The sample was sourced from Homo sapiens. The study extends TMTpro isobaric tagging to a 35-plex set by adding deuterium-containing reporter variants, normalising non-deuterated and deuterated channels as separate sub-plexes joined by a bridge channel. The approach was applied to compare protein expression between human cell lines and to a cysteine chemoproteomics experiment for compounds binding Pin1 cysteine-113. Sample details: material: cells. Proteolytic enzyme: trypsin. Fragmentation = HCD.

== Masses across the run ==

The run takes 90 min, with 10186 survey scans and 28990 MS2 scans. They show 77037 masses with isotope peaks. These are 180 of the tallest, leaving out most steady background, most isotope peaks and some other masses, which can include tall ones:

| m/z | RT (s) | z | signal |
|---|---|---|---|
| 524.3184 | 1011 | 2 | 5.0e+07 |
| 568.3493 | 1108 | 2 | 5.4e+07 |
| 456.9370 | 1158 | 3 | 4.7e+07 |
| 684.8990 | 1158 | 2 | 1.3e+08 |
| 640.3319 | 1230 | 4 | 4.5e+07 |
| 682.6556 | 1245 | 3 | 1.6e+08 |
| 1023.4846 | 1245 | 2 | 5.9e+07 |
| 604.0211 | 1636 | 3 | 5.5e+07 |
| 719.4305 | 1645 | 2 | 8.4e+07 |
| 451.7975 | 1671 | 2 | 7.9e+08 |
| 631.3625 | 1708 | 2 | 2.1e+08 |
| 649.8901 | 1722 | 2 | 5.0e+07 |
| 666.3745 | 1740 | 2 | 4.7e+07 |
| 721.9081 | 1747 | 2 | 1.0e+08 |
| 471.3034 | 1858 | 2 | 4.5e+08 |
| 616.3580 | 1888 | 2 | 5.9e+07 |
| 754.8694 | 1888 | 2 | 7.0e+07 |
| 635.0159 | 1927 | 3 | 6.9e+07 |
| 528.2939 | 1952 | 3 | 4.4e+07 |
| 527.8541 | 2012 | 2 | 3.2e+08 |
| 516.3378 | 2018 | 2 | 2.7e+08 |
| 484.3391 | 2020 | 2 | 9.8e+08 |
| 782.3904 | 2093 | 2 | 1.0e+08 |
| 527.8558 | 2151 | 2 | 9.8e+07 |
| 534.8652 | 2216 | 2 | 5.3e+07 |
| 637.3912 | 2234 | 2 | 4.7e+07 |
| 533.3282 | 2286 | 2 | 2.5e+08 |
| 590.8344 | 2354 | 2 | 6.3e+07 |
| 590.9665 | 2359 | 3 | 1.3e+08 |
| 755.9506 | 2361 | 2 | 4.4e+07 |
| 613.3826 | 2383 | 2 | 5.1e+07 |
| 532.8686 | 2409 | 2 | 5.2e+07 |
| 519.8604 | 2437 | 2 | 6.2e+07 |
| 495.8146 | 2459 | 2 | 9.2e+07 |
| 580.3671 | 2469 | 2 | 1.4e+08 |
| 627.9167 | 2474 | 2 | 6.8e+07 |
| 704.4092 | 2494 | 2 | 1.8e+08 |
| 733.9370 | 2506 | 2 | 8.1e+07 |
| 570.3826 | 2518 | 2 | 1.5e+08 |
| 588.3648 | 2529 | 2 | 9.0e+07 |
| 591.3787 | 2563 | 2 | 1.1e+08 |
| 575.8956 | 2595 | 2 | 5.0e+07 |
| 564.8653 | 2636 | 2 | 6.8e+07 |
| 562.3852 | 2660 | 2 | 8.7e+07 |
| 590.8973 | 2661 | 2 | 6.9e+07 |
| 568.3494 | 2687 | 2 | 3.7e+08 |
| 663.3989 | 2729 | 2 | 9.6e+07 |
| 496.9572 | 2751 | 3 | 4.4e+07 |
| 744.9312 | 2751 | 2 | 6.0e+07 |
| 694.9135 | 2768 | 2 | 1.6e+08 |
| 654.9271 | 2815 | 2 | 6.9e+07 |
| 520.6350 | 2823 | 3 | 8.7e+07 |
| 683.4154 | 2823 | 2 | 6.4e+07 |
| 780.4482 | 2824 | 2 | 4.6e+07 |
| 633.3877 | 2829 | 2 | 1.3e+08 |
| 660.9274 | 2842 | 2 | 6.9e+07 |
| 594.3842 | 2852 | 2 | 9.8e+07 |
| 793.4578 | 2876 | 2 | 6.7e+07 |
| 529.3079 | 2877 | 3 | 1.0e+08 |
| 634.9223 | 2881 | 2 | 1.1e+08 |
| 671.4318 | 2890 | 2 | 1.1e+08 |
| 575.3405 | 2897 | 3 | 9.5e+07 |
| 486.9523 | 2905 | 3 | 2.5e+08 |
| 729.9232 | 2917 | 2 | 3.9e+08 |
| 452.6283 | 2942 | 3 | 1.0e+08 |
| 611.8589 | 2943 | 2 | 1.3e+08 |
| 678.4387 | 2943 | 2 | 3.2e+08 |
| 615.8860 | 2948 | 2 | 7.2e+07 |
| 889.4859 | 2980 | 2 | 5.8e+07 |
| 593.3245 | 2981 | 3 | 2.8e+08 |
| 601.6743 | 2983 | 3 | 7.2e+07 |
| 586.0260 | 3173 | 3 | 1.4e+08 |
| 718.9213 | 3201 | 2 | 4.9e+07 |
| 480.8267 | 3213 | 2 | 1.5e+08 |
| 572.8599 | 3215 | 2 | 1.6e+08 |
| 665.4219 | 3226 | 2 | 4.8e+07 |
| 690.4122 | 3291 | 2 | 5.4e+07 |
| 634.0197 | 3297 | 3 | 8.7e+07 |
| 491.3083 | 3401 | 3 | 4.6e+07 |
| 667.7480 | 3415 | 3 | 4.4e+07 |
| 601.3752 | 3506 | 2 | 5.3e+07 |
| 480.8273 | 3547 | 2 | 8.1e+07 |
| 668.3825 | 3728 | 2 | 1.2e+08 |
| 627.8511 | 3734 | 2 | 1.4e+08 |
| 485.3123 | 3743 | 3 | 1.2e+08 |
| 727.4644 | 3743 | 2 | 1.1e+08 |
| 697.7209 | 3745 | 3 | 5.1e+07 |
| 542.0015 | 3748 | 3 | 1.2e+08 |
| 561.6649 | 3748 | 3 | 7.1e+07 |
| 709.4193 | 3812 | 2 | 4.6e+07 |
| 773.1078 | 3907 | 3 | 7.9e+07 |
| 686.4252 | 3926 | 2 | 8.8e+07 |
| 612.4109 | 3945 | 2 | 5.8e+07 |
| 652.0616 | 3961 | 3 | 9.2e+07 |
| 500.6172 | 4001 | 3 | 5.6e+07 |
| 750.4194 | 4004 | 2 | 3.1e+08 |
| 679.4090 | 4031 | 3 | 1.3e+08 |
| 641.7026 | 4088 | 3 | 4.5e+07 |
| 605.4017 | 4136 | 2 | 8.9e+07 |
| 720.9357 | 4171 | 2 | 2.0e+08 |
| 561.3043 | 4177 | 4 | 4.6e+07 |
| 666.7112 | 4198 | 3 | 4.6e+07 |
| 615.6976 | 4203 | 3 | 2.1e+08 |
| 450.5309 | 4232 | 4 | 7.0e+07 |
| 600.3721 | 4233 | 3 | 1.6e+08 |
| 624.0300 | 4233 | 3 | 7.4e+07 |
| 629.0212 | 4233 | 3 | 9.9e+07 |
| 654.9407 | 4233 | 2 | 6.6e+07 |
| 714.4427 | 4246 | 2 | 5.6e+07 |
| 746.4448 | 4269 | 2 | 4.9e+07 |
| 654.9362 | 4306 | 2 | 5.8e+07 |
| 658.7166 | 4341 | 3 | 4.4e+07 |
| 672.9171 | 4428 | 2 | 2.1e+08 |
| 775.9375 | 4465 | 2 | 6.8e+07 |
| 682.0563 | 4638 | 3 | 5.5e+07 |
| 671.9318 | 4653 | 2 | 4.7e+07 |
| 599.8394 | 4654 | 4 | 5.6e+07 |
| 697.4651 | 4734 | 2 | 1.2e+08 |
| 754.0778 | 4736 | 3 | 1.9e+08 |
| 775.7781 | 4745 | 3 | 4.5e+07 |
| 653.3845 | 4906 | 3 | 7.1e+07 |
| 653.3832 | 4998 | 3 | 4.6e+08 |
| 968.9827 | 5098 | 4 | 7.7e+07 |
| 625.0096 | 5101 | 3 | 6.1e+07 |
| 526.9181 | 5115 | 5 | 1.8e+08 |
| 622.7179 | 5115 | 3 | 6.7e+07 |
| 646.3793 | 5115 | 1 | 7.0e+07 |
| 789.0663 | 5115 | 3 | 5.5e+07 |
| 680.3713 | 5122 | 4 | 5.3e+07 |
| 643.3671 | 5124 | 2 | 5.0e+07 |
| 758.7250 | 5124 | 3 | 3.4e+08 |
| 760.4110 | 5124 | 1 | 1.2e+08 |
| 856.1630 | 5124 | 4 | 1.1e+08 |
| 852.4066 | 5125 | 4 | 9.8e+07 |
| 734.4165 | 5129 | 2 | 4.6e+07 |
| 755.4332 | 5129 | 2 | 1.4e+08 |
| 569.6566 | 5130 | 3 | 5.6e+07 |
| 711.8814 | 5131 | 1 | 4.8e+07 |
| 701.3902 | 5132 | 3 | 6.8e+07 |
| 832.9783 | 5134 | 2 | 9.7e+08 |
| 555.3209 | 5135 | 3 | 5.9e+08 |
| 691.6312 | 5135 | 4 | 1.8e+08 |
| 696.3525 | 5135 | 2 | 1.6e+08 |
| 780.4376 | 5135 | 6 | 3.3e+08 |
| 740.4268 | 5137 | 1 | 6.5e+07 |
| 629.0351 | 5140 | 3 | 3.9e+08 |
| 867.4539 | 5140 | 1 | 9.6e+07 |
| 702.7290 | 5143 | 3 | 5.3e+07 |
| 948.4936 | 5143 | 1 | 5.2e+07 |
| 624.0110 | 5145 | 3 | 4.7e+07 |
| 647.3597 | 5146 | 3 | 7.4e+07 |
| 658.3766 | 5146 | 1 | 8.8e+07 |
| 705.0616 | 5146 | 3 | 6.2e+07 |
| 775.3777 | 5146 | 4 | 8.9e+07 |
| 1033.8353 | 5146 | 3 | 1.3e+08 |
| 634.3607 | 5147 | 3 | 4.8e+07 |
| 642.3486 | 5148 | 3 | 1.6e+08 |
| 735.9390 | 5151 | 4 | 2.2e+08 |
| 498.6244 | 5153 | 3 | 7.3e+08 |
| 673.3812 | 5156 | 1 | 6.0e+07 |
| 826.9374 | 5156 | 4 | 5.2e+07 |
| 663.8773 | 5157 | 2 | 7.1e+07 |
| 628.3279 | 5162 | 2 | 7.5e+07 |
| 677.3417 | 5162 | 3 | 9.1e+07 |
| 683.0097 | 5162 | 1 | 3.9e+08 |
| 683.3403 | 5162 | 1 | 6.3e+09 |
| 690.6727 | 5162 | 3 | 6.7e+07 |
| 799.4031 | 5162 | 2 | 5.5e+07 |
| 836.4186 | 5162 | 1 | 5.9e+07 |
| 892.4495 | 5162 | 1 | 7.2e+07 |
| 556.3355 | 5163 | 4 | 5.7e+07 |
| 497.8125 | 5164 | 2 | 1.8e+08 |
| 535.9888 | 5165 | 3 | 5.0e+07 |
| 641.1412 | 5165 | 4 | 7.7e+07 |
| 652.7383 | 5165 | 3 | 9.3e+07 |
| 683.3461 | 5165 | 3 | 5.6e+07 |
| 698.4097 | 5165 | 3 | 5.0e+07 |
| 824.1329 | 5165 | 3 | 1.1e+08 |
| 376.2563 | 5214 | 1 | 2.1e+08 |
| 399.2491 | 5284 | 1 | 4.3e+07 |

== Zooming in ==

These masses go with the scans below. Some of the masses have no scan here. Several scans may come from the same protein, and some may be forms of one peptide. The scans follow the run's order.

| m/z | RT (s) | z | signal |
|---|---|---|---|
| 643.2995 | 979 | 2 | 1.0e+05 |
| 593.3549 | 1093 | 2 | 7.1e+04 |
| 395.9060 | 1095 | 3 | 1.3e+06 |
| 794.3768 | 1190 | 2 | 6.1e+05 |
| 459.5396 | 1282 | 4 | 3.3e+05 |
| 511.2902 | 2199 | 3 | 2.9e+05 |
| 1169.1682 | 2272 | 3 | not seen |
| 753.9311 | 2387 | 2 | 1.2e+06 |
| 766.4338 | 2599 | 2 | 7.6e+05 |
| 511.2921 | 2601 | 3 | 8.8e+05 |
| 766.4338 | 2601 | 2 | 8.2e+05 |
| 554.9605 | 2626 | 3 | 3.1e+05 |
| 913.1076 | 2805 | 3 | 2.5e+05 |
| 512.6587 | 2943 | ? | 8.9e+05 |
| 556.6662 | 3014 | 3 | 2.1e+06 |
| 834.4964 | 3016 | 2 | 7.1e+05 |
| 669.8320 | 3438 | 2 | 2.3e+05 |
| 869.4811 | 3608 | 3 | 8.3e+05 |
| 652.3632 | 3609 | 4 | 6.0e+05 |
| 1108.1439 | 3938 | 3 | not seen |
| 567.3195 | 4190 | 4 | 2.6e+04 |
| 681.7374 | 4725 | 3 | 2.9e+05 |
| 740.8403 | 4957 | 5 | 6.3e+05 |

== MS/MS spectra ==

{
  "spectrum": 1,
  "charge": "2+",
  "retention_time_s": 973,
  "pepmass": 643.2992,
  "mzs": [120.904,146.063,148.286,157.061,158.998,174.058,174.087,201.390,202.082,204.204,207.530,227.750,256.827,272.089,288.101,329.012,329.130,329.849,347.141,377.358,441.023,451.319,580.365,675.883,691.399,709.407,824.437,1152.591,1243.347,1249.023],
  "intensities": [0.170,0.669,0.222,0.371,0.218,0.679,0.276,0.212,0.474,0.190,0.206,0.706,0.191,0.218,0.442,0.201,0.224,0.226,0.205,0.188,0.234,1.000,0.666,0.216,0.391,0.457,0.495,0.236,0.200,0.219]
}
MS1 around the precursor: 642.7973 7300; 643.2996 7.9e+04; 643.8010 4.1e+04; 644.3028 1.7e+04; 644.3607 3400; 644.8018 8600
Labelled peaks: y1 (451.319), y2 (580.365), y3 (709.407), y4 (824.437), b1 (174.058), b2 (288.101), y3-H2O (691.399), a1 (146.063), a3 (347.141), internal NS-CO (174.087), internal NS (202.082)
Candidate sequences:
1. [Acetyl]-MNSSDEEK[TMTpro], probability 99%

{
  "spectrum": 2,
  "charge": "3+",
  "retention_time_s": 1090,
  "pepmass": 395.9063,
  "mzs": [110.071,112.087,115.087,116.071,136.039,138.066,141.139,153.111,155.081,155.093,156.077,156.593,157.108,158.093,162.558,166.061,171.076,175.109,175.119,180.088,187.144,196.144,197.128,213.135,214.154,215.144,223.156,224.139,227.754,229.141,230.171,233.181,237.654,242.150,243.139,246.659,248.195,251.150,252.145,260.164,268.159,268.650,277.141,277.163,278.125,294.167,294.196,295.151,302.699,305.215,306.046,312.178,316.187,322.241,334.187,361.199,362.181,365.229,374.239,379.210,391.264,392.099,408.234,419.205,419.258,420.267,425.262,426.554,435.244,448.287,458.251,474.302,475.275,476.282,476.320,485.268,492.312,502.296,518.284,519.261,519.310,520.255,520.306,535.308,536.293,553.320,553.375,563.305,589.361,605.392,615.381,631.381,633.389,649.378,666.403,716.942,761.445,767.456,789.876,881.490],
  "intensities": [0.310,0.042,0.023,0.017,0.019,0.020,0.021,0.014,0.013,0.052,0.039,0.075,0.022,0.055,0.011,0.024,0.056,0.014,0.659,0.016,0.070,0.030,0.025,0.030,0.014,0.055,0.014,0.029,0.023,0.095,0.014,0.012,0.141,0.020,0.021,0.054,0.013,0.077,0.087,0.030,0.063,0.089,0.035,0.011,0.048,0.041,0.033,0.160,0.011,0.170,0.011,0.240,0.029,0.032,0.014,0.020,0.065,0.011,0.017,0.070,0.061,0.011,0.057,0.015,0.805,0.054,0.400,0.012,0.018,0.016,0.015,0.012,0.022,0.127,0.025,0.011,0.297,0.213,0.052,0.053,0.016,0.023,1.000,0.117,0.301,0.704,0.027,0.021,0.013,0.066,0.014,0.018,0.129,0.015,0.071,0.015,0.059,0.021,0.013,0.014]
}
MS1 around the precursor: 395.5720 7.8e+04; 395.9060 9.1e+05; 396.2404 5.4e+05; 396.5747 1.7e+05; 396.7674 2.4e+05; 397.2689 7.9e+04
Labelled peaks: y1 (175.119), y2 (312.178), y2++ (156.593), y3 (425.262), y3++ (213.135), y4 (553.320), y4++ (277.163), y5 (666.403), y6 (767.456), b1 (419.258), b2 (520.306), b3 (633.389), b4 (761.445), y1-H2O (157.108), y1-NH3 (158.093), y2-H2O (294.167), y2-NH3 (295.151), y3-NH3 (408.234), y4-H2O (535.308), y4-NH3 (536.293), y4-NH3++ (268.650), y5-NH3 (649.378), b2-H2O (502.296), b3-H2O (615.381), a1 (391.264), a2 (492.312), a3 (605.392), internal LQ-CO (214.154), internal LH-CO (223.156), internal LQ (242.150), internal LH (251.150), internal QLH (379.210), immonium H (110.071), immonium R-NH3 (112.087), intact tag (305.215)
Candidate sequences:
1. [TMTpro]-NTLQLHR, probability 99%

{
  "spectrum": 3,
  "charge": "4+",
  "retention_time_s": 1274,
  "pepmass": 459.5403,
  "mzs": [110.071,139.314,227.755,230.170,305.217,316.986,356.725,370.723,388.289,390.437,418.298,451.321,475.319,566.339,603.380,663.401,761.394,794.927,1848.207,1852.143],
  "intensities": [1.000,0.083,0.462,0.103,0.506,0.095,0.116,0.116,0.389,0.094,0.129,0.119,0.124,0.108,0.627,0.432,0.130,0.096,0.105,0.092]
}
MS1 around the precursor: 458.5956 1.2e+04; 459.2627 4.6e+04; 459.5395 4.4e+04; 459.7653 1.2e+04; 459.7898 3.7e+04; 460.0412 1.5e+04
Labelled peaks: y1 (451.321), y3 (663.401), b1 (418.298), b2 (475.319), b3 (603.380), b4++ (370.723), immonium H (110.071), intact tag (305.217)
Candidate sequences:
1. [TMTpro]-IGQHK[TMTpro]PDK[TMTpro], probability 99%

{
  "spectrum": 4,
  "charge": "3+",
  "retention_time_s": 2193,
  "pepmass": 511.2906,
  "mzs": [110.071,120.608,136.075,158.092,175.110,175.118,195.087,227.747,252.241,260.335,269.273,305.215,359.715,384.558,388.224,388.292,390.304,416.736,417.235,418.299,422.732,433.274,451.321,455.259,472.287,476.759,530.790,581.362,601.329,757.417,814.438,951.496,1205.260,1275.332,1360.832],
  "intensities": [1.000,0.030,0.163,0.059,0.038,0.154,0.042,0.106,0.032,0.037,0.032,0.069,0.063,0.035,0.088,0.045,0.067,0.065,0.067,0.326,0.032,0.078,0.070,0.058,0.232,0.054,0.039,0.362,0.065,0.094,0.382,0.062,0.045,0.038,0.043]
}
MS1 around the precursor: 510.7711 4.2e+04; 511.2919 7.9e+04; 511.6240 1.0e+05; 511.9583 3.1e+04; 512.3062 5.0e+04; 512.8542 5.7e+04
Labelled peaks: y1 (175.118), y4 (472.287), y5 (601.329), y7 (757.417), y8 (814.438), y9 (951.496), b1 (418.299), b2 (581.362), b3++ (359.715), b4++ (388.224), b5++ (416.736), b7++ (530.790), y1-NH3 (158.092), y4-NH3 (455.259), a1 (390.304), internal HG (195.087), immonium H (110.071), immonium Y (136.075), intact tag (305.215), b5++ M+1 (417.235)
Candidate sequences:
1. [TMTpro]-IYHGGVEPSLR, probability 99%

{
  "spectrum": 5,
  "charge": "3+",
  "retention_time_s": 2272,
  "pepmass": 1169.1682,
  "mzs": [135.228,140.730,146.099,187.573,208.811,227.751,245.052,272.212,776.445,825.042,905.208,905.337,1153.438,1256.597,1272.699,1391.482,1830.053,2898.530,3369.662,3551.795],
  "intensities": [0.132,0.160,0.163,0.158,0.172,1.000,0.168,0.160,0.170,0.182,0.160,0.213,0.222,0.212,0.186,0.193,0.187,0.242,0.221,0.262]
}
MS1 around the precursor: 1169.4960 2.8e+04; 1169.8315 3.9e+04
Labelled peaks: nothing assigned
Candidate sequences: none found

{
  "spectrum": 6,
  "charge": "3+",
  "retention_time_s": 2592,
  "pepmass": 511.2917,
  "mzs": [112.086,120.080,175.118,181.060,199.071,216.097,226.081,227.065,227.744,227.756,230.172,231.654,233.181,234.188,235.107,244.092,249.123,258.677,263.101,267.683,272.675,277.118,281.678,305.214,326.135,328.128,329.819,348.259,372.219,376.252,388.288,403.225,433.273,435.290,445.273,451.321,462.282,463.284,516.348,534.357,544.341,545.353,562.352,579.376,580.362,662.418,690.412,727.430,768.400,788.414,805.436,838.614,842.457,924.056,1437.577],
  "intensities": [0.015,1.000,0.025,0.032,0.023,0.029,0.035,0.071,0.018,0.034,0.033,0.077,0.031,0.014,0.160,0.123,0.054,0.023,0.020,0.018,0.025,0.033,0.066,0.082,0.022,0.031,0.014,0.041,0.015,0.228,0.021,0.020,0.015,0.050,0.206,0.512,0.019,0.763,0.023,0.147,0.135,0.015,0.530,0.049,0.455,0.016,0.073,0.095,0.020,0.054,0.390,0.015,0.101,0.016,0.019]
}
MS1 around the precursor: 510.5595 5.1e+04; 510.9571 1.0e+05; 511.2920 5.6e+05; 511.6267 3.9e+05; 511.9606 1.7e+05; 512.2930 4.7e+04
Labelled peaks: y1 (451.321), y2 (580.362), y3 (727.430), y4 (842.457), b1 (376.252), b2 (463.284), b3 (562.352), b4 (690.412), b5 (805.436), y2-H2O++ (281.678), b2-H2O (445.273), b3-H2O (544.341), b5-NH3 (788.414), a1 (348.259), a2 (435.290), a3 (534.357), a4 (662.418), internal QD-CO (216.097), internal DF-CO (235.107), internal QD (244.092), internal FE-CO (249.123), internal DF (263.101), internal FE (277.118), immonium F (120.080), intact tag (305.214)
Candidate sequences:
1. [TMTpro]-ASVQDFEK[TMTpro], probability 99%

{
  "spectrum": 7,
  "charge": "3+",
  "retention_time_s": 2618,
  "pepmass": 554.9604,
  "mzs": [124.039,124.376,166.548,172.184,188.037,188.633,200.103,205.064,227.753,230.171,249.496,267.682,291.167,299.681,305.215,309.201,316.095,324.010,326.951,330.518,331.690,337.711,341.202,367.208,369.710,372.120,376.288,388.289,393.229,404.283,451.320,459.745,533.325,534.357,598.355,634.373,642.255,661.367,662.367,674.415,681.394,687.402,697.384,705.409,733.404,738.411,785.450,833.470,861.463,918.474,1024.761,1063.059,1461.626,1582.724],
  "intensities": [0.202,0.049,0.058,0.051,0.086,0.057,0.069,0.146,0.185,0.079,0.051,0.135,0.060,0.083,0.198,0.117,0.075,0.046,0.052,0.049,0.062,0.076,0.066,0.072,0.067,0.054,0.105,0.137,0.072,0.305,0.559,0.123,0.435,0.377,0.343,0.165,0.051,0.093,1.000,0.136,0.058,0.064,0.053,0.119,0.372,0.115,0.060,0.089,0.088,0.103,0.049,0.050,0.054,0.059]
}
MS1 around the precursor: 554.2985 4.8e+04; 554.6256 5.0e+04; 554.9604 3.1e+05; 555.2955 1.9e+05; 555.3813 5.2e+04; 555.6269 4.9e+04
Labelled peaks: y1 (451.320), y2 (598.355), y2++ (299.681), b1 (404.283), b2 (533.325), b3 (662.367), b4 (733.404), b5 (861.463), y2-CH4SO (534.357), y2-CH4SO++ (267.682), y2-NH3++ (291.167), y3-CH4SO (681.394), y4-CH4SO (738.411), a1 (376.288), a3 (634.373), a4 (705.409), a5 (833.470), internal AQ (200.103), internal GM[Oxidation] (205.064), intact tag (305.215)
Candidate sequences:
1. [TMTpro]-VEEAQGM[Oxidation]M[Oxidation]K[TMTpro], probability 99%

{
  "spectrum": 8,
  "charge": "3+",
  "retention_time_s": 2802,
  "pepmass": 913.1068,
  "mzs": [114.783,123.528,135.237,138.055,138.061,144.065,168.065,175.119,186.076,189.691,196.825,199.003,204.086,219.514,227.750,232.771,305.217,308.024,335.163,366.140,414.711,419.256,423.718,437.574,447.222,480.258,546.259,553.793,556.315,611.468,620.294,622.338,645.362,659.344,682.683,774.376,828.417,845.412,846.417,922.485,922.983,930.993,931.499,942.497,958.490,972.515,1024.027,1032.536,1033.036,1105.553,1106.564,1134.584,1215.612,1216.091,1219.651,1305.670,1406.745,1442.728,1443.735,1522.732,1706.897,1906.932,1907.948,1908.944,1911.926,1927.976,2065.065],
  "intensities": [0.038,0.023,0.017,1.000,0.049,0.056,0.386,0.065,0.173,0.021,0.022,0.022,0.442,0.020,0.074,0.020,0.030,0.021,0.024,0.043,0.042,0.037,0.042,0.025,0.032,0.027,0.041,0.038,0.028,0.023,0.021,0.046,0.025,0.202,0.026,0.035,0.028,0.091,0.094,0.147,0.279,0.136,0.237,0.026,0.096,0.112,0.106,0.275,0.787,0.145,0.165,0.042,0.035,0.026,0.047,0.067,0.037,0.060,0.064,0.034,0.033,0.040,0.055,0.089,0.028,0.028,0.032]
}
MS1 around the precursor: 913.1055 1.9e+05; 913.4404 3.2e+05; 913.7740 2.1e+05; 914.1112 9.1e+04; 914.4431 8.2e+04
Labelled peaks: y1 (175.119), y4 (546.259), y5 (659.344), y6 (774.376), y7 (845.412), y8 (958.490), y9 (1105.553), y11 (1305.670), y12 (1442.728), b1 (419.256), b2 (556.315), HexNAc fragment oxonium (138.055), HexNAc fragment oxonium (144.065), HexNAc-2H2O oxonium (168.065), HexNAc-H2O oxonium (186.076), HexNAc oxonium (204.086), HexHexNAc oxonium (366.140), Y0++ (930.993), Y1++ (1032.536), internal FLAD (447.222), y7 M+1 (846.417), Y0++ M+1 (931.499), y9 M+1 (1106.564), y12 M+1 (1443.735)
Candidate sequences:
1. [TMTpro]-N[Glycan:HexNAc2Hex2Fuc1]HSIFLADINQER, probability 90%

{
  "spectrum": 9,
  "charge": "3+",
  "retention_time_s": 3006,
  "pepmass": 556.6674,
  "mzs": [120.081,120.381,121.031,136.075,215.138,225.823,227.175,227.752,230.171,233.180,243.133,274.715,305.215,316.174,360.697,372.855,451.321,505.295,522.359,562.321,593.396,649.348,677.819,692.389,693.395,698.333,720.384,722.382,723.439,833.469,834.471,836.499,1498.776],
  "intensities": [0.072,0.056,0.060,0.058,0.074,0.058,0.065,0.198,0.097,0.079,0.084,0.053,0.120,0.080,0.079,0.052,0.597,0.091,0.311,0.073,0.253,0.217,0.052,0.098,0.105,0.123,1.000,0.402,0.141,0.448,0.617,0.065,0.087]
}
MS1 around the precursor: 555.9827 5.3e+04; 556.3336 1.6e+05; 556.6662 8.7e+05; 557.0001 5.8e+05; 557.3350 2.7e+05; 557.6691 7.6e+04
Labelled peaks: y1 (451.321), y2 (522.359), y3 (593.396), b2 (505.295), b4 (649.348), b5 (720.384), b6 (833.469), a5 (692.389), internal IE-CO (215.138), internal LI (227.175), internal IE (243.133), intact tag (305.215)
Candidate sequences:
1. [TMTpro]-AESGALIEAAK[TMTpro], probability 99%

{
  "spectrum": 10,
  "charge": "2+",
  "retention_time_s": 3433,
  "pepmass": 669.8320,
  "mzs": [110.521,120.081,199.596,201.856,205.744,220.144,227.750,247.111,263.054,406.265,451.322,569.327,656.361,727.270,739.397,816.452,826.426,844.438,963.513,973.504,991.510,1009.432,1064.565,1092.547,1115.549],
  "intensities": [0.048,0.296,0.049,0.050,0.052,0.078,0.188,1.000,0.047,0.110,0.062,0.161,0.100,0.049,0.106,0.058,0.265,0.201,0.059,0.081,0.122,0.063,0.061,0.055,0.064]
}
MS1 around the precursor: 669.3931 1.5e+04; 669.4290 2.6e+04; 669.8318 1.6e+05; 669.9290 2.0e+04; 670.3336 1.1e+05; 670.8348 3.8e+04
Labelled peaks: y2 (247.111), b1 (406.265), b2 (569.327), b3 (656.361), b5 (844.438), b6 (991.510), b7 (1092.547), b4-H2O (739.397), b5-H2O (826.426), b6-H2O (973.504), a6 (963.513), a7 (1064.565), immonium F (120.081)
Candidate sequences:
1. [TMTpro]-TYSTSFTPM, probability 99%

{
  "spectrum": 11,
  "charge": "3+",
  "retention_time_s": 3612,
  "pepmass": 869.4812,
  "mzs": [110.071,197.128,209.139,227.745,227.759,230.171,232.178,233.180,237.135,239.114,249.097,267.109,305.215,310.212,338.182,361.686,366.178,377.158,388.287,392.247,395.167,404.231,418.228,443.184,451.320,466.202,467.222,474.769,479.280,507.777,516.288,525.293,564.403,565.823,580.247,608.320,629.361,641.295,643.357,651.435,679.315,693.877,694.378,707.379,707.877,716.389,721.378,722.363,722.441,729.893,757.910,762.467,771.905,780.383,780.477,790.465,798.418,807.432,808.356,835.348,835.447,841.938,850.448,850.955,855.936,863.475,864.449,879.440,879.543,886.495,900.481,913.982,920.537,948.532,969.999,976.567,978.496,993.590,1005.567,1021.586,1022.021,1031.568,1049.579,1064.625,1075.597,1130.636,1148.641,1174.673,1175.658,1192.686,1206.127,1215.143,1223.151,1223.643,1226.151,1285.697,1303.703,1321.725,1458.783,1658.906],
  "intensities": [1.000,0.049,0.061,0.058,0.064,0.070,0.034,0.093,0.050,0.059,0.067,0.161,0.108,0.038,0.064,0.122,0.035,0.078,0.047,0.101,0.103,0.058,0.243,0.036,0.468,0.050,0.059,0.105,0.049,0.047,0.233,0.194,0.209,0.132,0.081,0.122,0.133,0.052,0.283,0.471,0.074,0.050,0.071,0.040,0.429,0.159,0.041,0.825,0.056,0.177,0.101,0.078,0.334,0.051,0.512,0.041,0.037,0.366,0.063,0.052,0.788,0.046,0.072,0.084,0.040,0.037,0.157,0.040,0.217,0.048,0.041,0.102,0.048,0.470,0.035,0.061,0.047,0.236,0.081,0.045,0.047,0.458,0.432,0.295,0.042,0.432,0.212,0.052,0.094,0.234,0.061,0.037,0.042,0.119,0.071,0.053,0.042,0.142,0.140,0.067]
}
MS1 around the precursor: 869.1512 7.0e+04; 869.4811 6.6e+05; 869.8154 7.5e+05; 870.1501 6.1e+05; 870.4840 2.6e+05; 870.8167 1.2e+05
Labelled peaks: y1 (451.320), y2 (564.403), y3 (651.435), y4 (780.477), y5 (879.543), y6 (993.590), y7 (1064.625), y8 (1192.686), y9 (1321.725), y10 (1458.783), y10++ (729.893), y12 (1658.906), y13++ (886.495), b1 (392.247), b2 (479.280), b3 (608.320), b4 (722.363), b5 (835.447), b6 (948.532), b7 (1049.579), b8 (1148.641), b9 (1285.697), b9++ (643.357), b10++ (707.877), b11++ (771.905), b12++ (807.432), b13++ (864.449), b14++ (913.982), b15++ (978.496), b16++ (1022.021), y4-H2O (762.467), y6-NH3 (976.567), y8-H2O (1174.673), y8-NH3 (1175.658), y9-H2O (1303.703), y10-NH3++ (721.378), b7-H2O (1031.568), b8-H2O (1130.636), b12-H2O++ (798.418), b13-NH3++ (855.936), b15-NH3++ (969.999), a6 (920.537), a7 (1021.586), parent-H2O+++ (863.475), internal VH-CO (209.139), internal VH (237.135), internal HE-CO (239.114), internal HE-H2O (249.097), internal HE (267.109), internal TVH (338.182), internal VHE (366.178), internal HEQ-H2O (377.158), internal HEQ (395.167), internal HEQA (466.202), internal TVHE (467.222), immonium H (110.071), intact tag (305.215)
Candidate sequences:
1. [TMTpro]-SSENILTVHEQANVESLK[TMTpro], probability 99%

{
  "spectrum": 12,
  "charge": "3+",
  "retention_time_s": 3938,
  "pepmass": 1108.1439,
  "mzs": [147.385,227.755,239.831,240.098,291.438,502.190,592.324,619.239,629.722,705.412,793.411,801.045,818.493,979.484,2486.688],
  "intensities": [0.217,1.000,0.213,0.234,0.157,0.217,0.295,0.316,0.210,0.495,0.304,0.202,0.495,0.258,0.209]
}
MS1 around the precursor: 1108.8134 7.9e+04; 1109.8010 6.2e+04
Labelled peaks: y5 (619.239), b3 (592.324), b4 (705.412), b5 (818.493)
Candidate sequences:
1. [TMTpro]-TGEILSESSM[Oxidation]ENDDEATEVTDEPMEQD selected as M+1, probability 55%

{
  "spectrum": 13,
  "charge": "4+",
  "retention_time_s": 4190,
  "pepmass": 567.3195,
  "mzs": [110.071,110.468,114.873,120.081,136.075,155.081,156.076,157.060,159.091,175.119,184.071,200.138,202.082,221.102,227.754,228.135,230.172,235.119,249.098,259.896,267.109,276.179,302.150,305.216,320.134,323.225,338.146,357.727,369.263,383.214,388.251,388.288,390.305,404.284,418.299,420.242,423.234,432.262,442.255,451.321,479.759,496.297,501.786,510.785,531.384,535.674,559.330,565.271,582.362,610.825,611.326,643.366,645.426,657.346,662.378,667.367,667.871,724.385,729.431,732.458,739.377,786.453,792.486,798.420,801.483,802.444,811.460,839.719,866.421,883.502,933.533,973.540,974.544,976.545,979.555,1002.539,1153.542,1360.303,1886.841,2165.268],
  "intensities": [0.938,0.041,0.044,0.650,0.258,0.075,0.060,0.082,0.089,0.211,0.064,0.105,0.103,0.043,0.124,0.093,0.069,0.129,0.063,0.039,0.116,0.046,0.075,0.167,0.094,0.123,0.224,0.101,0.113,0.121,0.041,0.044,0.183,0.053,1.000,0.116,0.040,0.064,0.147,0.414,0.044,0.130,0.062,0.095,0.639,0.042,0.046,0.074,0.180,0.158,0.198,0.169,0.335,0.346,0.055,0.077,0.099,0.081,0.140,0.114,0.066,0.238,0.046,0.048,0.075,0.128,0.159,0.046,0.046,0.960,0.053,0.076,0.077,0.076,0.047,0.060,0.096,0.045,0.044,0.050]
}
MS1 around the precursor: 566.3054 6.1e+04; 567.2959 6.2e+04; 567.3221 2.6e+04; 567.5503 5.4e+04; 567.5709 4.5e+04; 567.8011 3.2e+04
Labelled peaks: y1 (451.321), y2 (582.362), y3 (729.431), y4 (786.453), y5 (883.502), y5++ (442.255), y6++ (510.785), y8++ (610.825), y9++ (667.367), y10++ (724.385), b1 (418.299), b2 (531.384), b3 (645.426), b4 (732.458), b6 (933.533), b5-H2O (801.483), a1 (390.305), internal PG (155.081), internal NS-H2O (184.071), internal LN-CO (200.138), internal NS (202.082), internal LN (228.135), internal HP (235.119), internal EH-H2O (249.098), internal EH (267.109), internal PGF (302.150), internal AEH-H2O (320.134), internal AEH (338.146), immonium H (110.071), immonium F (120.081), intact tag (305.216), y8++ M+1 (611.326), y9++ M+1 (667.871)
Candidate sequences:
1. [TMTpro]-LLNSSNIAEHPGFMK[TMTpro], probability 99%

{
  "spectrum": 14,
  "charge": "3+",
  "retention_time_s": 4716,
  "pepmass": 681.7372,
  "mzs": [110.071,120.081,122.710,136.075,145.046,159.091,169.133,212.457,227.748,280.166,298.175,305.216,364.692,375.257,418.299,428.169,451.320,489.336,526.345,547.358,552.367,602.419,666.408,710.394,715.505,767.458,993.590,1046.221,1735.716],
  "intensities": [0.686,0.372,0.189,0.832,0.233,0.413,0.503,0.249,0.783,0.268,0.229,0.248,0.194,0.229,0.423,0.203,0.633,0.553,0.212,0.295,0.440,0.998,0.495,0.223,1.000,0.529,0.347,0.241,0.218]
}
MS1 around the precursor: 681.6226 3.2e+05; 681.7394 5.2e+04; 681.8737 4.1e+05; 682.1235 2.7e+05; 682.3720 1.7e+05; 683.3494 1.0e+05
Labelled peaks: y1 (451.320), y2 (552.367), y3 (666.408), y4 (767.458), b1 (418.299), b2 (489.336), b3 (602.419), b4 (715.505), b6 (993.590), internal PVT-H2O (280.166), internal PVT (298.175), immonium Y (136.075), intact tag (305.216)
Candidate sequences:
1. [TMTpro]-IAIIYDSPVTNTK[TMTpro], probability 99%

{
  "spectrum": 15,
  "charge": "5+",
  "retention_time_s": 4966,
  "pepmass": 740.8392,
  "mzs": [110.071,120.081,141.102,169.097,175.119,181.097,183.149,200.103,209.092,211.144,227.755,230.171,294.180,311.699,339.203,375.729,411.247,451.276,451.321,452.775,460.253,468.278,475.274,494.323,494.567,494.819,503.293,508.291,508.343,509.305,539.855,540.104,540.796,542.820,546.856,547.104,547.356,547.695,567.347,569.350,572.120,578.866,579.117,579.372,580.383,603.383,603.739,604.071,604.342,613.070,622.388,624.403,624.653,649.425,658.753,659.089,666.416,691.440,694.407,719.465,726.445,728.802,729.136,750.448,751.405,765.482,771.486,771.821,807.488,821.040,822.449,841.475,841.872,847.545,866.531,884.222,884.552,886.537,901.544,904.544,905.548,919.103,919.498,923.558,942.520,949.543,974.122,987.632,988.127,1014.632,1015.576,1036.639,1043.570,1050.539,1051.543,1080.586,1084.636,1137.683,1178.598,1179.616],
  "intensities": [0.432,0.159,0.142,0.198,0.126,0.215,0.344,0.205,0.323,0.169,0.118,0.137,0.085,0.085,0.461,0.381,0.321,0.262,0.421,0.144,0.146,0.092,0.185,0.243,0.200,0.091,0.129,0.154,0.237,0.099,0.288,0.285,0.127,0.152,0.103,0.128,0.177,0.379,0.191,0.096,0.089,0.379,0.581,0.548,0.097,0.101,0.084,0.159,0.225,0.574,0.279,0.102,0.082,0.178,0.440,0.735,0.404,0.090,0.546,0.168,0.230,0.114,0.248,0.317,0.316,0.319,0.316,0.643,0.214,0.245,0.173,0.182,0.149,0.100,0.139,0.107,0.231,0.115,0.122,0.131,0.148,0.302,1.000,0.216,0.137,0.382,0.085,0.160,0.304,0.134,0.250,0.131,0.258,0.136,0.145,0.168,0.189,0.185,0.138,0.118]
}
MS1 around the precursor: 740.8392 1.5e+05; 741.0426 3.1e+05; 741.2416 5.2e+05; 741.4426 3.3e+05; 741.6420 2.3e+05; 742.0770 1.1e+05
Labelled peaks: y1 (175.119), y4 (503.293), y5 (604.342), y6 (751.405), y7 (822.449), y8 (919.498), y8++ (460.253), y9 (1050.539), y10 (1178.598), b6++ (821.040), b6+++ (547.695), b8++ (919.103), b8+++ (613.070), b9++ (987.632), b9+++ (658.753), b11+++ (728.802), b12+++ (771.486), b15+++ (884.222), internal PIQ (339.203), immonium H (110.071), immonium F (120.081), b9+++ M+1 (659.089), b11+++ M+1 (729.136), b12+++ M+1 (771.821), b15+++ M+1 (884.552), b9++ M+1 (988.127), y9 M+1 (1051.543)
Candidate sequences:
1. [TMTpro]-K[TMTpro]K[TMTpro]PVFQPVHPIQPIQMPAFTTVQR, probability 99%
Likely co-fragmented peptide: [TMTpro]-FGIQAQMVTTDFQK[TMTpro], 3+, precursor 741.41. Ions: y1 (451.321), b2 (509.305), b3 (622.388), y3 (726.445), b4 (750.448), y4 (841.475), y5 (942.520), b6 (949.543), y6 (1043.570), b7 (1080.586)

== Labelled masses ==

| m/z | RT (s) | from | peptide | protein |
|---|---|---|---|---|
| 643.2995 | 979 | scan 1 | [Acetyl]-MNSSDEEK[TMTpro] | SHTN1 |
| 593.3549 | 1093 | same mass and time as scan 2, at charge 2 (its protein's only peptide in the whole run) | [TMTpro]-NTLQLHR | RPL15 (rests on one peptide) |
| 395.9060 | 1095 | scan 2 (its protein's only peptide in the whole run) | [TMTpro]-NTLQLHR | RPL15 (rests on one peptide) |
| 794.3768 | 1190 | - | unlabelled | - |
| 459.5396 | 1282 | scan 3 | [TMTpro]-IGQHK[TMTpro]PDK[TMTpro] | ACSS3 |
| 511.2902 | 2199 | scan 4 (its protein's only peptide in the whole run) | [TMTpro]-IYHGGVEPSLR | TBC1D25 (rests on one peptide) |
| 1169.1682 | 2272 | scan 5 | unlabelled | - |
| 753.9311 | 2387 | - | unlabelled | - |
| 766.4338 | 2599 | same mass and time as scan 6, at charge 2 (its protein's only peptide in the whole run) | [TMTpro]-ASVQDFEK[TMTpro] | MTERF3 (rests on one peptide) |
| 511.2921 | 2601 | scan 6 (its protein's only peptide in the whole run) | [TMTpro]-ASVQDFEK[TMTpro] | MTERF3 (rests on one peptide) |
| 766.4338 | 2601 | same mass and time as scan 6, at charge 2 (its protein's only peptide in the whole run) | [TMTpro]-ASVQDFEK[TMTpro] | MTERF3 (rests on one peptide) |
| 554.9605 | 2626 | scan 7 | [TMTpro]-VEEAQGM[Oxidation]M[Oxidation]K[TMTpro] | LUC7L3 |
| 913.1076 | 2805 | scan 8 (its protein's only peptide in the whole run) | [TMTpro]-N[Glycan:HexNAc2Hex2Fuc1]HSIFLADINQER | PPT1 (rests on one peptide) |
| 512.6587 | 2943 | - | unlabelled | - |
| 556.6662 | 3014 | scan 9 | [TMTpro]-AESGALIEAAK[TMTpro] | CNOT10 |
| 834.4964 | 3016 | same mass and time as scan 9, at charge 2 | [TMTpro]-AESGALIEAAK[TMTpro] | CNOT10 |
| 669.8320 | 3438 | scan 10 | [TMTpro]-TYSTSFTPM | GSR |
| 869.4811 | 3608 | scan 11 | [TMTpro]-SSENILTVHEQANVESLK[TMTpro] | DNTTIP2 |
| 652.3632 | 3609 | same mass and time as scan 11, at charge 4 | [TMTpro]-SSENILTVHEQANVESLK[TMTpro] | DNTTIP2 |
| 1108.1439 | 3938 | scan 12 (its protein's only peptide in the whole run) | [TMTpro]-TGEILSESSM[Oxidation]ENDDEATEVTDEPMEQD selected as M+1 (uncertain) | PPP4R2, if the peptide is right (rests on one peptide) |
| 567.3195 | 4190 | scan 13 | [TMTpro]-LLNSSNIAEHPGFMK[TMTpro] | CNOT10 |
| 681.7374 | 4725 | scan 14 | [TMTpro]-IAIIYDSPVTNTK[TMTpro] | ACSS3 |
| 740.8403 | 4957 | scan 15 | [TMTpro]-K[TMTpro]K[TMTpro]PVFQPVHPIQPIQMPAFTTVQR | CNOT10 |

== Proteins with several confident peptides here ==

- Scans 3 and 14: 2 peptides of Acyl-CoA synthetase short-chain family member 3, mitochondrial (ACSS3, Q9H6R3). These scans cover residues 129-141 and 244-251 of its 686 residues.
- Scans 9, 13 and 15: 3 peptides of CCR4-NOT transcription complex subunit 10 (CNOT10, Q9H9A5). These scans cover residues 205-215, 272-286 and 720-743 of its 744 residues.